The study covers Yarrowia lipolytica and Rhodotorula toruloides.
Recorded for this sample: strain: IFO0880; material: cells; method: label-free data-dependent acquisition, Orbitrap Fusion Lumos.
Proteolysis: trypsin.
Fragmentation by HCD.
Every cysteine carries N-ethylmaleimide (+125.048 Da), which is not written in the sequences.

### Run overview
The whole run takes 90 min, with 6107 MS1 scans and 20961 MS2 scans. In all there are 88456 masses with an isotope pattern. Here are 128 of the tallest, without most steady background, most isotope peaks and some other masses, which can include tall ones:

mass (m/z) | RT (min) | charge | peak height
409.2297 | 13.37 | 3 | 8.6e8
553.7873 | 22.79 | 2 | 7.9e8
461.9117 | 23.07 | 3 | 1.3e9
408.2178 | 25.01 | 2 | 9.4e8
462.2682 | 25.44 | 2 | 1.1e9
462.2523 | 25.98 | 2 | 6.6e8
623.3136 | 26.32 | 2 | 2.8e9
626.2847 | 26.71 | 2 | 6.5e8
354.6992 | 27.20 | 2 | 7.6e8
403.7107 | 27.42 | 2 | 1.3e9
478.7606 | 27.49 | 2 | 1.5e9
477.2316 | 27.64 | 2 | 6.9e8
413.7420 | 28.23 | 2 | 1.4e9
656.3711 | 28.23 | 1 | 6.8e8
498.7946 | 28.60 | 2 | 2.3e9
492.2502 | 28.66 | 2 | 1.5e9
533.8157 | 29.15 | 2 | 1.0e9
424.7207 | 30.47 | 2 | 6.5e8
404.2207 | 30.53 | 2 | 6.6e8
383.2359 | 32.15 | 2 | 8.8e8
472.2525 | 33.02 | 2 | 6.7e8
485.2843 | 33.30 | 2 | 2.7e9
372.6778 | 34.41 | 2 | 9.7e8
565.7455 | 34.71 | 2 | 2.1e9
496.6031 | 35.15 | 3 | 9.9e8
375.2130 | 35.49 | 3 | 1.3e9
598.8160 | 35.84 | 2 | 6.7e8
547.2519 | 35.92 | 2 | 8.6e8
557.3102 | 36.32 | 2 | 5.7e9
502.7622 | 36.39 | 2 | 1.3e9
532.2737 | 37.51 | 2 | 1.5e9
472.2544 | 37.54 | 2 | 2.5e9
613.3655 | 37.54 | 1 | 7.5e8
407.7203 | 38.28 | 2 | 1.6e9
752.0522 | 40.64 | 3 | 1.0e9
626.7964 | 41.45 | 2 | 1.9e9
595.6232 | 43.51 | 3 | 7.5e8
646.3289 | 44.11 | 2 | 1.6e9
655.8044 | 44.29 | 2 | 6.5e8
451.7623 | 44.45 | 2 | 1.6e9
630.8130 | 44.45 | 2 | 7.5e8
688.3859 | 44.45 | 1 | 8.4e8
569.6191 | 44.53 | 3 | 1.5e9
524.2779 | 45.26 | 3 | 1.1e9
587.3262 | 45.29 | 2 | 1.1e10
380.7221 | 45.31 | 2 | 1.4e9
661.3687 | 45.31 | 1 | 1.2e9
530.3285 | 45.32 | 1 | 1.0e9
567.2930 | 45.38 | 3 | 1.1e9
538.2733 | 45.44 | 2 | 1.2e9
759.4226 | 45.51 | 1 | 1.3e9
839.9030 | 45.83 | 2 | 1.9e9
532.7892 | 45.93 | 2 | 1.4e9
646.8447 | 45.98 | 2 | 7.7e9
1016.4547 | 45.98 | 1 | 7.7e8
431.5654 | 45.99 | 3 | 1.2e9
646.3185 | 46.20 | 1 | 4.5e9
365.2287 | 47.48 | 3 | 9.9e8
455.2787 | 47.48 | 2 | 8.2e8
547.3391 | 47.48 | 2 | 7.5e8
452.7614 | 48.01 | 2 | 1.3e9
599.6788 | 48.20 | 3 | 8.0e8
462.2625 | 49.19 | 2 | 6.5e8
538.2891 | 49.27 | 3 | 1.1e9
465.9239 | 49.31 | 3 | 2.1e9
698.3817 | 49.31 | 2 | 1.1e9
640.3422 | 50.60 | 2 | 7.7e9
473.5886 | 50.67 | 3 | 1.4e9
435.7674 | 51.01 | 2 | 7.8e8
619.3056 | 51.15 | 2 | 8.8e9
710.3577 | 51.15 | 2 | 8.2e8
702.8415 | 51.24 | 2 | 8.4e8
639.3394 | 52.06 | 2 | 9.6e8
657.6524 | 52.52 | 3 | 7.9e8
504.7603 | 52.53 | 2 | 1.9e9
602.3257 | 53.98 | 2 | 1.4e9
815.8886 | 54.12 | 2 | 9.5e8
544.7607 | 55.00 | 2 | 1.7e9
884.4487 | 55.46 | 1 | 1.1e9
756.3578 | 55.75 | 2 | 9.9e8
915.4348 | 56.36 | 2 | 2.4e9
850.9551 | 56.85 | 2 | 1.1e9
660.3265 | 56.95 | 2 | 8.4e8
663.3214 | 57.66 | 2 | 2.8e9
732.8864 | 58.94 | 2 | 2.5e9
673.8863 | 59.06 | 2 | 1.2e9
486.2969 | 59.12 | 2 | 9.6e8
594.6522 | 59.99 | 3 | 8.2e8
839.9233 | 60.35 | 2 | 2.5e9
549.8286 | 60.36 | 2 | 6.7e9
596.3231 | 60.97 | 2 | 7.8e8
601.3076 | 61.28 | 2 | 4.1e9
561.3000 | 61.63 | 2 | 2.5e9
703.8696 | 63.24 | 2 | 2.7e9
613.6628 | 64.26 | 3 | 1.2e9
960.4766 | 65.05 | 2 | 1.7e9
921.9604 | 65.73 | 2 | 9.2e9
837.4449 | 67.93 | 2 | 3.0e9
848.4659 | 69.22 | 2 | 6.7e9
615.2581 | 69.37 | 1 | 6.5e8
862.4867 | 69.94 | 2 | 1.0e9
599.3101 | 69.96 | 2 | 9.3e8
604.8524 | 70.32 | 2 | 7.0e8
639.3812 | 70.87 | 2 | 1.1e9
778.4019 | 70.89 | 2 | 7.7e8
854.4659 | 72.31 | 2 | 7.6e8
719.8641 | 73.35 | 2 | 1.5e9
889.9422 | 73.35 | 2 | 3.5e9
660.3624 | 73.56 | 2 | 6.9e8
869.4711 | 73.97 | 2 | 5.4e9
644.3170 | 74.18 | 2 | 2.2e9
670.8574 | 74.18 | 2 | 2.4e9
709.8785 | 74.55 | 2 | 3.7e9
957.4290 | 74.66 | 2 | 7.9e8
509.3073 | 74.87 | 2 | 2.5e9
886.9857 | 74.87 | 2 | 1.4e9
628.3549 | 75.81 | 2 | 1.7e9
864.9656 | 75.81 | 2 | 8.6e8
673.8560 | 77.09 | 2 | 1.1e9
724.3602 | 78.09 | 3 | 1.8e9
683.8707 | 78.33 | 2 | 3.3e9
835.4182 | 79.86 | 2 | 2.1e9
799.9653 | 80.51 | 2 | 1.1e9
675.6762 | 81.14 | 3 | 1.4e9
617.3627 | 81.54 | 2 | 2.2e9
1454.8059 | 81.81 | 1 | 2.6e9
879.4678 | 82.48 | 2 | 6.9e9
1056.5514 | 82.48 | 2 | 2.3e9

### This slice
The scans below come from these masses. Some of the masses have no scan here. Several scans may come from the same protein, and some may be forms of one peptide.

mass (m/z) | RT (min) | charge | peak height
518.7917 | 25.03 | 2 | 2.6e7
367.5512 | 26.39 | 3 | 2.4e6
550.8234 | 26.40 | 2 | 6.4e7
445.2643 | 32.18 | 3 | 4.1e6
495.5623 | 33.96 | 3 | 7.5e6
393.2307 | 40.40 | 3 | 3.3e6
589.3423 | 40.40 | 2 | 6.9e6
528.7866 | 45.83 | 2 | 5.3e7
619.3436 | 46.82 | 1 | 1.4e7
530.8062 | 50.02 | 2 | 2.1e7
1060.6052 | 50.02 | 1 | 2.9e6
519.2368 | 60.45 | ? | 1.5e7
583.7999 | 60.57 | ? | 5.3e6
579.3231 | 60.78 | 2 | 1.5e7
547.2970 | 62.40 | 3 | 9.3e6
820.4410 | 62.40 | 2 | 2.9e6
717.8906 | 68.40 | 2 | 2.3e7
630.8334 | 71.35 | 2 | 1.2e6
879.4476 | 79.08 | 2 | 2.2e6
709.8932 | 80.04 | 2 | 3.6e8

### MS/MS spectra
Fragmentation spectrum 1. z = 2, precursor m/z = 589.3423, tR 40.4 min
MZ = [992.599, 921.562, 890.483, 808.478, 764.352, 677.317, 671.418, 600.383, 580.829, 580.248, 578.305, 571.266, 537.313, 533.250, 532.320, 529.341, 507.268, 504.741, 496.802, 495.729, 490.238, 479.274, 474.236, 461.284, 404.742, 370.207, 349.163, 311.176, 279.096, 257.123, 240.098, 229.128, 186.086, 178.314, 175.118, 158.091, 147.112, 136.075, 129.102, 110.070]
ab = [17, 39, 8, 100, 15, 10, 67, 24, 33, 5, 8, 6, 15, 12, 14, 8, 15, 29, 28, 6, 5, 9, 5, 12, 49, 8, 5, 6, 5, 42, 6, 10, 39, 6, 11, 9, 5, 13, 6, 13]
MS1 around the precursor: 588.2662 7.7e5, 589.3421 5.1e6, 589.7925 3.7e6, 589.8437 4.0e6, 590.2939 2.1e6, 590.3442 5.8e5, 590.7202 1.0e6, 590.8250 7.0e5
Peaks accounted for: 175.118 (y1 +R), 529.341 (y4 +QIL), 600.383 (y5 +A), 671.418 (y6 +A), 808.478 (y7 +H), 404.742 (y7(2+)), 921.562 (y8 +L), 461.284 (y8(2+)), 992.599 (y9 +A), 496.802 (y9(2+)), 532.320 (y10(2+) +A), 186.086 (b2 +NA), 257.123 (b3 +A), 370.207 (b4 +L), 507.268 (b5 +H), 578.305 (b6 +A), 890.483 (b9 +AQI), 240.098 (b3-17), 490.238 (b5-17), 158.091 (a2), 229.128 (a3), 479.274 (a5), 580.829 (precursor-17(2+)), 110.070 (H immonium)
Candidate: NAALHAAQILR
P(correct): 99%
Protein: Large ribosomal subunit protein uL29m (FGENESH: predicted gene_14.229, A0A0K3CPB7)

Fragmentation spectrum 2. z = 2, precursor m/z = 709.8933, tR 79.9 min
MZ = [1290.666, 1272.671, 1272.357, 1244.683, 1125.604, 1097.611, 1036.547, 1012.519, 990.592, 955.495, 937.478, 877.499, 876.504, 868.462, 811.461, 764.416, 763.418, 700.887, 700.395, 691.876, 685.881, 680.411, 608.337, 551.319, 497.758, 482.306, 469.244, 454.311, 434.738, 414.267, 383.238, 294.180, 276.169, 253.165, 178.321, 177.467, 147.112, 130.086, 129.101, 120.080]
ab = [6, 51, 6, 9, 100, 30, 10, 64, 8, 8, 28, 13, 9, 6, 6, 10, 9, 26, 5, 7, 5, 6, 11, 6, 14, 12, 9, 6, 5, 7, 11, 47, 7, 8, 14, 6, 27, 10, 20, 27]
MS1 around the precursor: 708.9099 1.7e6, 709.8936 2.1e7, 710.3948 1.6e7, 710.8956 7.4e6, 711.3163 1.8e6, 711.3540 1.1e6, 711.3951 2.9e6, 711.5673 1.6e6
Peaks accounted for: 147.112 (y1 +K), 294.180 (y2 +F), 551.319 (y5 +SGL), 608.337 (y6 +G), 937.478 (y9 +PTM), 469.244 (y9(2+)), 1036.547 (y10 +V), 383.238 (b3 +[+42.0106]-ALR), 482.306 (b4 +V), 680.411 (b6 +PT), 868.462 (b8 +MG), 434.738 (b8(2+)), 955.495 (b9 +S), 1012.519 (b10 +G), 1125.604 (b11 +L), 1272.671 (b12 +F), 129.101 (y1-18), 130.086 (y1-17), 276.169 (y2-18), 497.758 (b10-18(2+)), 454.311 (a4), 1097.611 (a11), 1244.683 (a12), 700.887 (precursor-18(2+)), 120.080 (F immonium)
Candidate: [+42.0106]-ALRVPTMGSGLFK
P(correct): 99%
Protein: CCT-theta (AAT19DRAFT_12386, A0A2T0AG36)

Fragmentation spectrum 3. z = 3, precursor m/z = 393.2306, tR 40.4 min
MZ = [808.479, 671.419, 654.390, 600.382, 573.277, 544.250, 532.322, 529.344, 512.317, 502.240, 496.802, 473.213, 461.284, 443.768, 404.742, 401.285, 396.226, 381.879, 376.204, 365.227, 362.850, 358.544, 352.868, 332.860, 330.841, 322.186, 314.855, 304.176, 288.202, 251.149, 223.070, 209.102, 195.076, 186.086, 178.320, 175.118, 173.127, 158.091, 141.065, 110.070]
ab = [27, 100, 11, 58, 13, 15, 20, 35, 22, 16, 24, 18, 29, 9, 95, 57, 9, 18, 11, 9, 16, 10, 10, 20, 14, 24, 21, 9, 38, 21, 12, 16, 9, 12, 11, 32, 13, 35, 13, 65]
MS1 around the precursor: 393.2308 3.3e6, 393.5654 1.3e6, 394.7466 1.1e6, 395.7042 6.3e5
Same neutral mass as scan 1, at another charge and at about the same time. Recurring here: scan 1's y4, y5, y6, y7, y7(2+), y8(2+), y9(2+) and y10(2+).
Peaks accounted for: 175.118 (y1 +R), 288.202 (y2 +L), 401.285 (y3 +I), 529.344 (y4 +Q), 600.382 (y5 +A), 671.419 (y6 +A), 808.479 (y7 +H), 404.742 (y7(2+)), 461.284 (y8(2+) +L), 496.802 (y9(2+) +A), 532.322 (y10(2+) +A), 186.086 (b2 +NA), 512.317 (y4-17), 654.390 (y6-17), 396.226 (y7-17(2+)), 158.091 (a2), 209.102 (internal-HA), 251.149 (internal-LH), 322.186 (internal-ALH), 110.070 (H immonium)
Candidate: NAALHAAQILR
P(correct): 99%
Protein: Large ribosomal subunit protein uL29m (FGENESH: predicted gene_14.229, A0A0K3CPB7)

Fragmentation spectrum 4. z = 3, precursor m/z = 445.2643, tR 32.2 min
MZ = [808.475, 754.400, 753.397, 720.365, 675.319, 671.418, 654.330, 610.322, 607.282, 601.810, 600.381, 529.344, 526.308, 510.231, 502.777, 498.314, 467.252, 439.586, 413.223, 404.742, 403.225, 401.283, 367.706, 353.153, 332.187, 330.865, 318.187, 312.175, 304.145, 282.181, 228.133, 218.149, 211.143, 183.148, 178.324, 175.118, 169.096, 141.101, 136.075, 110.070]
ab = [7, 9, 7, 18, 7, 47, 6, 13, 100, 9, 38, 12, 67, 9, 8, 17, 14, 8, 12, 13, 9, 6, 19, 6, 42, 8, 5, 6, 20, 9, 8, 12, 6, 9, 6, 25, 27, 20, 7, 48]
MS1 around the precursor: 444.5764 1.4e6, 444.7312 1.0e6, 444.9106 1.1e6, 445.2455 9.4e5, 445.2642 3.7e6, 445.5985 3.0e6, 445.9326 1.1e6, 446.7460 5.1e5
Against scan 1, the neutral mass is about 156.10 Da heavier. Recurring here: that scan's y1, y4, y5, y6, y7 and y7(2+). Moved by the same mass: that scan's b3 to 413.223 (b4 here), b4 to 526.308 (b5 here).
Peaks accounted for: 175.118 (y1 +R), 401.283 (y3 +IL), 529.344 (y4 +Q), 600.381 (y5 +A), 671.418 (y6 +A), 808.475 (y7 +H), 404.742 (y7(2+)), 413.223 (b4), 526.308 (b5 +L), 332.187 (b6(2+) +H), 367.706 (b7(2+) +A), 403.225 (b8(2+) +A), 467.252 (b9(2+) +Q), 498.314 (a5), 439.586 (precursor-17(3+)), 110.070 (H immonium)
Candidate: RNAALHAAQILR
P(correct): 99%
Protein: Large ribosomal subunit protein uL29m (FGENESH: predicted gene_14.229, A0A0K3CPB7)
Probably mixed in: APLPGYDR, 2+, precursor 444.73. Ions: 169.096 (b2), 282.181 (b3), 510.231 (y4), 607.282 (y5), 720.365 (y6)

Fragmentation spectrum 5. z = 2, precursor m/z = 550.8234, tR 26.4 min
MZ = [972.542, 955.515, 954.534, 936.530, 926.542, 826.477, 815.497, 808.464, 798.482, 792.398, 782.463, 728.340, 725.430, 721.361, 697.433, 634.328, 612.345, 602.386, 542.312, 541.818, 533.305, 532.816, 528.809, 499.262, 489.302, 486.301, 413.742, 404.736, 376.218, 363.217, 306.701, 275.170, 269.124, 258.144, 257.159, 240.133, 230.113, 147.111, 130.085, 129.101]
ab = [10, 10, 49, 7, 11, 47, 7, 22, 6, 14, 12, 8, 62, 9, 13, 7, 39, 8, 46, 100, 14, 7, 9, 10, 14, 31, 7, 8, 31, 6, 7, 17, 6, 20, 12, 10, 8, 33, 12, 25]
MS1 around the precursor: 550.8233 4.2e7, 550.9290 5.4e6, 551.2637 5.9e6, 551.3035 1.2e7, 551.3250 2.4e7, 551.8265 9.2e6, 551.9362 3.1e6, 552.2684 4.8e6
Peaks accounted for: 147.111 (y1 +K), 275.170 (y2 +Q), 376.218 (y3 +T), 489.302 (y4 +L), 602.386 (y5 +L), 815.497 (y7 +NV), 486.301 (y8(2+) +R), 499.262 (b4), 612.345 (b5 +L), 725.430 (b6 +L), 363.217 (b6(2+)), 826.477 (b7 +T), 413.742 (b7(2+)), 954.534 (b8 +Q), 129.101 (y1-18), 130.085 (y1-17), 257.159 (y2-18), 258.144 (y2-17), 269.124 (b2-17), 808.464 (b7-18), 404.736 (b7-18(2+)), 936.530 (b8-18), 697.433 (a6), 798.482 (a7), 926.542 (a8), 541.818 (precursor-18(2+)), 542.312 (precursor-17(2+)), 230.113 (internal-TQ)
Candidate: ERNVLLTQK
P(correct): 99%
Protein: Large ribosomal subunit protein uL29m (FGENESH: predicted gene_14.229, A0A0K3CPB7)

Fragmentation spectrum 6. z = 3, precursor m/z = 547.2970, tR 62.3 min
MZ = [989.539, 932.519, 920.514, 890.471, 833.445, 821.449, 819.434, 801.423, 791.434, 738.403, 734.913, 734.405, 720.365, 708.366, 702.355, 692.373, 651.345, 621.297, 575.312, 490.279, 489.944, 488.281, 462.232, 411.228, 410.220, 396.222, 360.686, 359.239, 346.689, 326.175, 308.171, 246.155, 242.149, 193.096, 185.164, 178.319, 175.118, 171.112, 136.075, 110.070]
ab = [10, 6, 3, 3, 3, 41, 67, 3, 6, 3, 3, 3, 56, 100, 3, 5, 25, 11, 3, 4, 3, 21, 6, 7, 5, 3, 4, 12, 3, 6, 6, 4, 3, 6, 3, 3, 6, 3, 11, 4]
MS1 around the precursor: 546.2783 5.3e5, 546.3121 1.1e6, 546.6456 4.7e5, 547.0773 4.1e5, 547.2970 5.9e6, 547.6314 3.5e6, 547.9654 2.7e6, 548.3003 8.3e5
Peaks accounted for: 175.118 (y1 +R), 246.155 (y2 +A), 359.239 (y3 +L), 488.281 (y4 +E), 651.345 (y5 +Y), 326.175 (y5(2+)), 708.366 (y6 +G), 821.449 (y7 +L), 411.228 (y7(2+)), 920.514 (y8 +V), 171.112 (b2 +GL), 308.171 (b3 +H), 621.297 (b6 +PSE), 720.365 (b7 +V), 360.686 (b7(2+)), 819.434 (b8 +V), 410.220 (b8(2+)), 932.519 (b9 +L), 989.539 (b10 +G), 702.355 (b7-18), 801.423 (b8-18), 692.373 (a7), 791.434 (a8), 110.070 (H immonium), 136.075 (Y immonium)
Candidate: GLHPSEVVLGYELAR
P(correct): 99%
Protein: CCT-theta (AAT19DRAFT_12386, A0A2T0AG36)

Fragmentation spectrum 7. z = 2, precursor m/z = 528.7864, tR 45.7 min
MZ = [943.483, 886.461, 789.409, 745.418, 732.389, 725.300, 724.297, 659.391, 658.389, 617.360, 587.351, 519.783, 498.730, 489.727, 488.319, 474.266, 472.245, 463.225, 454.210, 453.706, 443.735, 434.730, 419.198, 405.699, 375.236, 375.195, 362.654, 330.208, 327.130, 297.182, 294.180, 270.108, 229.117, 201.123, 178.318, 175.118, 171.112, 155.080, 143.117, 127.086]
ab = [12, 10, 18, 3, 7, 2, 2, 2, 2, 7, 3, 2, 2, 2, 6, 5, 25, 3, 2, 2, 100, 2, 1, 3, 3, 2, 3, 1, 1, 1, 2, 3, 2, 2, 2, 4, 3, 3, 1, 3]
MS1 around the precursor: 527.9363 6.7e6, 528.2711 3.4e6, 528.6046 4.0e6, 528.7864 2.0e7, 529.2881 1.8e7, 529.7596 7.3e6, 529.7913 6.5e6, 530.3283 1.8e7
Peaks accounted for: 175.118 (y1 +R), 375.236 (y3 +TV), 488.319 (y4 +L), 617.360 (y5 +E), 732.389 (y6 +D), 789.409 (y7 +G), 886.461 (y8 +P), 443.735 (y8(2+)), 943.483 (y9 +G), 472.245 (y9(2+)), 171.112 (b2 +LG), 434.730 (y8-18(2+)), 143.117 (a2), 519.783 (precursor-18(2+)), 127.086 (internal-GP-28), 155.080 (internal-GP), 201.123 (internal-TV), 270.108 (internal-PGD), 327.130 (internal-GPGD)
Candidate: LGPGDELTVR
P(correct): 99%
Protein: FAD-binding FR-type domain-containing protein (AAT19DRAFT_12471, A0A2T0AGB6)

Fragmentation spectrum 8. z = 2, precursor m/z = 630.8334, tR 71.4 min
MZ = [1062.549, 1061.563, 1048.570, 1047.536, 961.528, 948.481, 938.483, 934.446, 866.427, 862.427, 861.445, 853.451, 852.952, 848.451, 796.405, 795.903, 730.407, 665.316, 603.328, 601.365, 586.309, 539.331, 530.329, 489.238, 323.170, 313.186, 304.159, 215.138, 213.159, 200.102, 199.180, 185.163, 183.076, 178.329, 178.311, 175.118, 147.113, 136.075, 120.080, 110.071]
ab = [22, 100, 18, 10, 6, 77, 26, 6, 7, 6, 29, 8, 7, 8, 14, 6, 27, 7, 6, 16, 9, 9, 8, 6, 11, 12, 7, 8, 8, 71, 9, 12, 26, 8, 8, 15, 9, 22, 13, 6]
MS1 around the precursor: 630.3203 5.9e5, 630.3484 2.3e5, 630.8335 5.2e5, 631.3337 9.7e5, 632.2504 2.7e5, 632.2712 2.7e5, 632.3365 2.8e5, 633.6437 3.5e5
Peaks accounted for: 175.118 (y1 +R), 304.159 (y2 +E), 530.329 (y4 +LL), 601.365 (y5 +A), 730.407 (y6 +E), 861.445 (y7 +M), 948.481 (y8 +S), 1061.563 (y9 +L), 200.102 (b2 +AQ), 313.186 (b3 +L), 586.309 (y10-18(2+)), 183.076 (b2-17)
Candidate: AQLSMEALLER
P(correct): 99%
Protein: Large ribosomal subunit protein uL29m (FGENESH: predicted gene_14.229, A0A0K3CPB7)

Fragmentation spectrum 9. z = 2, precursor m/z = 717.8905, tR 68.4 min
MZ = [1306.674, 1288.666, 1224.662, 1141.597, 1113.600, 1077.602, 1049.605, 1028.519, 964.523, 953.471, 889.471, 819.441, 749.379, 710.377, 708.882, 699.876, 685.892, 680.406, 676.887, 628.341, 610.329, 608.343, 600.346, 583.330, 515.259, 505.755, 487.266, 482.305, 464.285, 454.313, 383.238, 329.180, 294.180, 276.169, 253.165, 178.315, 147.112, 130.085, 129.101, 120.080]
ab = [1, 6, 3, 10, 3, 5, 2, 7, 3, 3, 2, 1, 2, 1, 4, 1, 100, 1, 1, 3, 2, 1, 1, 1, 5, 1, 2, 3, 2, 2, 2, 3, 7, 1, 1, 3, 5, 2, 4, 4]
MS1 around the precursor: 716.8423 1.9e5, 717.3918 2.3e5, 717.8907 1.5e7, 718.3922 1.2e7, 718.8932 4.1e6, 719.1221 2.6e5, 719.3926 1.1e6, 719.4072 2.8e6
Relative to scan 2, this peptide measures about 15.99 Da heavier. Shared peaks include scan 2's b3, b4, b6, y1, y2 and y6. Moved by the same mass: scan 2's b10 to 1028.519, b11 to 1141.597, b12 to 1288.666, y9 to 953.471.
Peaks accounted for: 147.112 (y1 +K), 294.180 (y2 +F), 464.285 (y4 +GL), 608.343 (y6 +GS), 953.471 (y9 +PTM[+15.9949]), 383.238 (b3 +[+42.0106]-ALR), 482.305 (b4 +V), 680.406 (b6 +PT), 1028.519 (b10), 1141.597 (b11 +L), 1288.666 (b12 +F), 129.101 (y1-18), 130.085 (y1-17), 276.169 (y2-18), 889.471 (y9-64), 964.523 (b10-64), 505.755 (b10-18(2+)), 1077.602 (b11-64), 1224.662 (b12-64), 454.313 (a4), 1113.600 (a11), 685.892 (precursor-64(2+)), 708.882 (precursor-18(2+)), 120.080 (F immonium)
Candidate: [+42.0106]-ALRVPTM[+15.9949]GSGLFK
P(correct): 99%
Protein: CCT-theta (AAT19DRAFT_12386, A0A2T0AG36)

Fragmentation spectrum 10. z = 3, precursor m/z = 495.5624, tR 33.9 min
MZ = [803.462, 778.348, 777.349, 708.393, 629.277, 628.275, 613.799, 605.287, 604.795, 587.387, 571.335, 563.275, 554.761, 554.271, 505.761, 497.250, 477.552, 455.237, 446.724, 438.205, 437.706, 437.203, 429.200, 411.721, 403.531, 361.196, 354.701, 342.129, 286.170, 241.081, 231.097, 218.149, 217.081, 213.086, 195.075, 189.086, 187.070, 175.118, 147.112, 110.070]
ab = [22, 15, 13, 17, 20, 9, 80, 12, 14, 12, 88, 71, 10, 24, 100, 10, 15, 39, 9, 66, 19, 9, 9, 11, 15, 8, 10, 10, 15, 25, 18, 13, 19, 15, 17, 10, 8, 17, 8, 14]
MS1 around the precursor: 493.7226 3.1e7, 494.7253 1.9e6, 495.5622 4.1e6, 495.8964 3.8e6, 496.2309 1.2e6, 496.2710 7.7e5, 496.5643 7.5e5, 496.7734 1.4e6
Peaks accounted for: 175.118 (y1 +R), 361.196 (y2 +W), 571.335 (y4 +PL), 286.170 (y4(2+)), 708.393 (y5 +H), 354.701 (y5(2+)), 411.721 (y6(2+) +N), 455.237 (y7(2+) +S), 505.761 (y8(2+) +T), 563.275 (y9(2+) +D), 613.799 (y10(2+) +T), 446.724 (y7-17(2+)), 497.250 (y8-17(2+)), 554.271 (y9-18(2+)), 554.761 (y9-17(2+)), 604.795 (y10-18(2+)), 605.287 (y10-17(2+)), 241.081 (b2-18), 342.129 (b3-18), 231.097 (a2), 189.086 (internal-TS), 217.081 (internal-TD), 110.070 (H immonium)
Candidate: EETDTSNHPLWR
P(correct): 99%
Protein: Large ribosomal subunit protein uL29m (FGENESH: predicted gene_14.229, A0A0K3CPB7)

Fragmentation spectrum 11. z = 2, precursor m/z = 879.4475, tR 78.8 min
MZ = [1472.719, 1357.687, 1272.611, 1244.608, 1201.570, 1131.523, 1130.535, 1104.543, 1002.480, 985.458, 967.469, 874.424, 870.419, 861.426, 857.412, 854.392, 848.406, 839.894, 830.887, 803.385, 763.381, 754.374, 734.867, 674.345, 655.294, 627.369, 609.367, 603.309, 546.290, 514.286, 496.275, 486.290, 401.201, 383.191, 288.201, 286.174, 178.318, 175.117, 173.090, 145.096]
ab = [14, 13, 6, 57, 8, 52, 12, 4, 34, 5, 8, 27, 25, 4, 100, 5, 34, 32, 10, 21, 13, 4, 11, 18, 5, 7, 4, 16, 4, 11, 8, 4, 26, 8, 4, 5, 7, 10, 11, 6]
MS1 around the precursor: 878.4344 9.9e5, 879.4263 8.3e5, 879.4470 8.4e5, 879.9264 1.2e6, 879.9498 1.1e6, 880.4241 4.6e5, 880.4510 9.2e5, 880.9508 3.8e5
Peaks accounted for: 175.117 (y1 +R), 546.290 (y4 +EIE), 603.309 (y5 +G), 674.345 (y6 +A), 803.385 (y7 +E), 874.424 (y8 +A), 1002.480 (y9 +Q), 1131.523 (y10 +E), 1244.608 (y11 +L), 1357.687 (y12 +I), 1472.719 (y13 +D), 173.090 (b2 +TA), 286.174 (b3 +L), 401.201 (b4 +D), 514.286 (b5 +I), 627.369 (b6 +L), 985.458 (y9-17), 383.191 (b4-18), 496.275 (b5-18), 145.096 (a2), 486.290 (a5)
Candidate: TALDILEQAEAGEIER
P(correct): 99%
Protein: Glucosidase 2 subunit beta (FGENESH: predicted gene_12.93, A0A0K3CMZ7)

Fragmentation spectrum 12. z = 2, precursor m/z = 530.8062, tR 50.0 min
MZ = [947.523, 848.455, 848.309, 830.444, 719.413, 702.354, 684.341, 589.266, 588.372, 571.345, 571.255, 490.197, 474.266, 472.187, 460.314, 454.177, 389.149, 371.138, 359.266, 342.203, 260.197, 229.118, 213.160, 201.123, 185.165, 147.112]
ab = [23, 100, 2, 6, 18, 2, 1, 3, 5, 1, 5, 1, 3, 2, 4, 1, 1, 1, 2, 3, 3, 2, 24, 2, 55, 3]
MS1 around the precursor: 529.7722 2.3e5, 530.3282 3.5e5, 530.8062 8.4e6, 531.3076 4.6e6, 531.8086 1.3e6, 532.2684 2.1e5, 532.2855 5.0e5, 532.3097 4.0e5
Peaks accounted for: 147.112 (y1 +K), 260.197 (y2 +I), 359.266 (y3 +V), 460.314 (y4 +T), 588.372 (y5 +Q), 719.413 (y6 +M), 848.455 (y7 +E), 947.523 (y8 +V), 474.266 (y8(2+)), 213.160 (b2 +IV), 342.203 (b3 +E), 702.354 (b6 +MQT), 571.345 (y5-17), 830.444 (y7-18), 684.341 (b6-18), 185.165 (a2), 201.123 (internal-TV), 229.118 (internal-VE), 371.138 (internal-EMQ-18), 389.149 (internal-EMQ), 490.197 (internal-EMQT)
Candidate: IVEMQTVIK
P(correct): 99%
Protein: Glucosidase 2 subunit beta (FGENESH: predicted gene_12.93, A0A0K3CMZ7)

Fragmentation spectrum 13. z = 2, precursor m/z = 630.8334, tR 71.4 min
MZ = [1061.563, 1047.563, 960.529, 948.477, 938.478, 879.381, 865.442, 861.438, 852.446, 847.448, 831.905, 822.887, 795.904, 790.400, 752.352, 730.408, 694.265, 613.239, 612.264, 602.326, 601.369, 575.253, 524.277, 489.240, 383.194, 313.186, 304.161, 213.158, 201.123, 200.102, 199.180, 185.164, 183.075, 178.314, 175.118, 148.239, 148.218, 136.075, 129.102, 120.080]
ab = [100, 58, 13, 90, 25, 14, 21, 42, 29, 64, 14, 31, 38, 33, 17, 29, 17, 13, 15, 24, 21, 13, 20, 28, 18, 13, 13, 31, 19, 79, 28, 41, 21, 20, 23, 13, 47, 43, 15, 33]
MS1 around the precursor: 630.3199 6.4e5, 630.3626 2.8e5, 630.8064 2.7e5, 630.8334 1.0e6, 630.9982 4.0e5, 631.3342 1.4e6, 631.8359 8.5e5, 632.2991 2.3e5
Same precursor as scan 8 and at about the same time. Recurring here: scan 8's b3, y1, y2, y5, y6, y7, y8 and y9.
Peaks accounted for: 175.118 (y1 +R), 304.161 (y2 +E), 601.369 (y5 +ALL), 730.408 (y6 +E), 861.438 (y7 +M), 948.477 (y8 +S), 1061.563 (y9 +L), 200.102 (b2 +AQ), 313.186 (b3 +L), 183.075 (b2-17), 383.194 (b4-17)
Candidate: AQLSMEALLER
P(correct): 99%
Protein: Large ribosomal subunit protein uL29m (FGENESH: predicted gene_14.229, A0A0K3CPB7)

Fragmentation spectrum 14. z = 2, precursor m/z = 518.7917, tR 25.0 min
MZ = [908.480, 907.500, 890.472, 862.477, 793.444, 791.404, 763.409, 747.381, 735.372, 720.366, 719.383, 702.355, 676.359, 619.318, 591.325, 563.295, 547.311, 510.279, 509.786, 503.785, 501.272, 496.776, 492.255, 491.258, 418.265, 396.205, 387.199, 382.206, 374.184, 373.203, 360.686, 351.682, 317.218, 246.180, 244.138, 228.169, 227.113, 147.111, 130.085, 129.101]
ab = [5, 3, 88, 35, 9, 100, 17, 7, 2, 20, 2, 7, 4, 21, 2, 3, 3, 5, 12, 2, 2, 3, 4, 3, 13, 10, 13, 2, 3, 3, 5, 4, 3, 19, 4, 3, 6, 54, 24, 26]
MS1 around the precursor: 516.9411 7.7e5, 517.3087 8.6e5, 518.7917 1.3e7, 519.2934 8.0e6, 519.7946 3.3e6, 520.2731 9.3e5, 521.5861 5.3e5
Peaks accounted for: 147.111 (y1 +K), 246.180 (y2 +V), 317.218 (y3 +A), 418.265 (y4 +T), 547.311 (y5 +E), 793.444 (y7 +FV), 244.138 (b2 +SR), 619.318 (b5 +FVE), 720.366 (b6 +T), 360.686 (b6(2+)), 791.404 (b7 +A), 396.205 (b7(2+)), 890.472 (b8 +V), 129.101 (y1-18), 130.085 (y1-17), 228.169 (y2-18), 227.113 (b2-17), 374.184 (b3-17), 702.355 (b6-18), 351.682 (b6-18(2+)), 387.199 (b7-18(2+)), 591.325 (a5), 763.409 (a7), 862.477 (a8), 509.786 (precursor-18(2+)), 510.279 (precursor-17(2+))
Candidate: SRFVETAVK
P(correct): 99%
Protein: chitinase (FGENESH: predicted gene_3.292, A0A0K3CBQ9)

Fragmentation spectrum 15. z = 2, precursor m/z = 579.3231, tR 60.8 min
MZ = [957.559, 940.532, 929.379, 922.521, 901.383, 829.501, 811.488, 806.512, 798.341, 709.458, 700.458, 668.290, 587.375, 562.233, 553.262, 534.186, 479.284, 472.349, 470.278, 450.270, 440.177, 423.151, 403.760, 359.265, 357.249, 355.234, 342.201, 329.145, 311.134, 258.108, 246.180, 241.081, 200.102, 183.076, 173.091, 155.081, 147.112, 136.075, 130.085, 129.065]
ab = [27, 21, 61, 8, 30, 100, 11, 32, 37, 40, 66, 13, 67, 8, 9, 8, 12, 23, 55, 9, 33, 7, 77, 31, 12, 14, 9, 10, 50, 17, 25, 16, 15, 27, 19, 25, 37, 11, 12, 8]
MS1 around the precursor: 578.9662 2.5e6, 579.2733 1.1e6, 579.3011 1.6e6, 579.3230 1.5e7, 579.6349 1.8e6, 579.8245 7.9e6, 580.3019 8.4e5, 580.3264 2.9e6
Peaks accounted for: 147.112 (y1 +K), 246.180 (y2 +V), 359.265 (y3 +L), 472.349 (y4 +I), 587.375 (y5 +D), 700.458 (y6 +L), 829.501 (y7 +E), 957.559 (y8 +Q), 479.284 (y8(2+)), 329.145 (b3 +EAQ), 130.085 (y1-17), 811.488 (y7-18), 940.532 (y8-17), 470.278 (y8-18(2+)), 183.076 (b2-18), 311.134 (b3-18), 440.177 (b4-18), 553.262 (b5-18), 668.290 (b6-18), 173.091 (a2), 200.102 (internal-AQ), 258.108 (internal-QE), 342.201 (internal-LDI)
Candidate: EAQELDILVK
P(correct): 99%
Protein: Glucosidase 2 subunit beta (FGENESH: predicted gene_12.93, A0A0K3CMZ7)
Probably mixed in: YREEYGMPPALAPLK, 3+, precursor 578.97. Ions: 357.249 (y3), 709.458 (y7), 798.341 (b6), 806.512 (y8), 929.379 (b7)

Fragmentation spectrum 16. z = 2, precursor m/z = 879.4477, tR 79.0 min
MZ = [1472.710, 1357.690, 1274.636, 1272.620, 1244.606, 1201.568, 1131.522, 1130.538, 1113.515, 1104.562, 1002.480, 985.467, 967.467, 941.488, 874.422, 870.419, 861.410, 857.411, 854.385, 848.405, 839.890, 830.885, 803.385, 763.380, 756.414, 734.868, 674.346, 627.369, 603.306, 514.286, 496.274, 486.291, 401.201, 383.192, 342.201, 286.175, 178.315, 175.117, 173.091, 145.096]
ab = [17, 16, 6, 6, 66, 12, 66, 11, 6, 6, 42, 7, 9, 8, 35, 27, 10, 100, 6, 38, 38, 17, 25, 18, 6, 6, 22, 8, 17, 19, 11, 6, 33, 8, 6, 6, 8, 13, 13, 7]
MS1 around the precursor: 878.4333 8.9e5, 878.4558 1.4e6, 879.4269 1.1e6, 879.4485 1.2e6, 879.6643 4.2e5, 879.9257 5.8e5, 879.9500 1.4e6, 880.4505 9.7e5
Same precursor as scan 11 and at about the same time. The peaks in common include scan 11's y6, y7, y8, y9, y10, y11, y12 and y13.
Peaks accounted for: 175.117 (y1 +R), 603.306 (y5), 674.346 (y6 +A), 803.385 (y7 +E), 874.422 (y8 +A), 1002.480 (y9 +Q), 1131.522 (y10 +E), 1244.606 (y11 +L), 1357.690 (y12 +I), 1472.710 (y13 +D), 173.091 (b2 +TA), 286.175 (b3 +L), 401.201 (b4 +D), 514.286 (b5 +I), 627.369 (b6 +L), 756.414 (b7 +E), 1113.515 (y10-18), 383.192 (b4-18), 496.274 (b5-18), 145.096 (a2), 486.291 (a5), 342.201 (internal-LDI)
Candidate: TALDILEQAEAGEIER
P(correct): 99%
Protein: Glucosidase 2 subunit beta (FGENESH: predicted gene_12.93, A0A0K3CMZ7)

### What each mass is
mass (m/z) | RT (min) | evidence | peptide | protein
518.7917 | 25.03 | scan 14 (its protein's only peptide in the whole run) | SRFVETAVK | chitinase (A0A0K3CBQ9) (rests on one peptide)
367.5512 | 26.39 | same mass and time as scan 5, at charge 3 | ERNVLLTQK | Large ribosomal subunit protein uL29m (A0A0K3CPB7)
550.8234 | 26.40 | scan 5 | ERNVLLTQK | Large ribosomal subunit protein uL29m (A0A0K3CPB7)
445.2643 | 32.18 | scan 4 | RNAALHAAQILR | Large ribosomal subunit protein uL29m (A0A0K3CPB7)
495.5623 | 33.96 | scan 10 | EETDTSNHPLWR | Large ribosomal subunit protein uL29m (A0A0K3CPB7)
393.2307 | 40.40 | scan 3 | NAALHAAQILR | Large ribosomal subunit protein uL29m (A0A0K3CPB7)
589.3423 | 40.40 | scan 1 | NAALHAAQILR | Large ribosomal subunit protein uL29m (A0A0K3CPB7)
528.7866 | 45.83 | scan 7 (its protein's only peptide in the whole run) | LGPGDELTVR | FAD-binding FR-type domain-containing protein (A0A2T0AGB6) (rests on one peptide)
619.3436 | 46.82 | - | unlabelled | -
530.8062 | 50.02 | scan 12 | IVEMQTVIK | Glucosidase 2 subunit beta (A0A0K3CMZ7)
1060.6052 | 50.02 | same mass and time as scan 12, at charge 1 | IVEMQTVIK | Glucosidase 2 subunit beta (A0A0K3CMZ7)
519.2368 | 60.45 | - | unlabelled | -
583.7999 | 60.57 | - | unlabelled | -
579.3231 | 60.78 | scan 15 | EAQELDILVK | Glucosidase 2 subunit beta (A0A0K3CMZ7)
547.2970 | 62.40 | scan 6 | GLHPSEVVLGYELAR | CCT-theta (A0A2T0AG36)
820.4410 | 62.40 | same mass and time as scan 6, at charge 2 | GLHPSEVVLGYELAR | CCT-theta (A0A2T0AG36)
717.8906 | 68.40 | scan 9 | [+42.0106]-ALRVPTM[+15.9949]GSGLFK | CCT-theta (A0A2T0AG36)
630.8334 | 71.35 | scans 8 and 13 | AQLSMEALLER | Large ribosomal subunit protein uL29m (A0A0K3CPB7)
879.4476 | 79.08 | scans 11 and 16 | TALDILEQAEAGEIER | Glucosidase 2 subunit beta (A0A0K3CMZ7)
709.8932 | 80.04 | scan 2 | [+42.0106]-ALRVPTMGSGLFK | CCT-theta (A0A2T0AG36)

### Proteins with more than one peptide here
- Scans 1, 3, 4, 5, 8, 10 and 13: 5 peptides of Large ribosomal subunit protein uL29m (FGENESH: predicted gene_14.229, A0A0K3CPB7). These scans cover residues 85-96, 141-149, 187-198 and 227-237 of its 291 residues.
- Scans 2, 6 and 9: 2 peptides of CCT-theta (AAT19DRAFT_12386, A0A2T0AG36). These scans cover residues 2-14 and 120-134 of its 545 residues.
- Scans 11, 12, 15 and 16: 3 peptides of Glucosidase 2 subunit beta (FGENESH: predicted gene_12.93, A0A0K3CMZ7). These scans cover residues 511-520, 1136-1151 and 1161-1169 of its 1499 residues.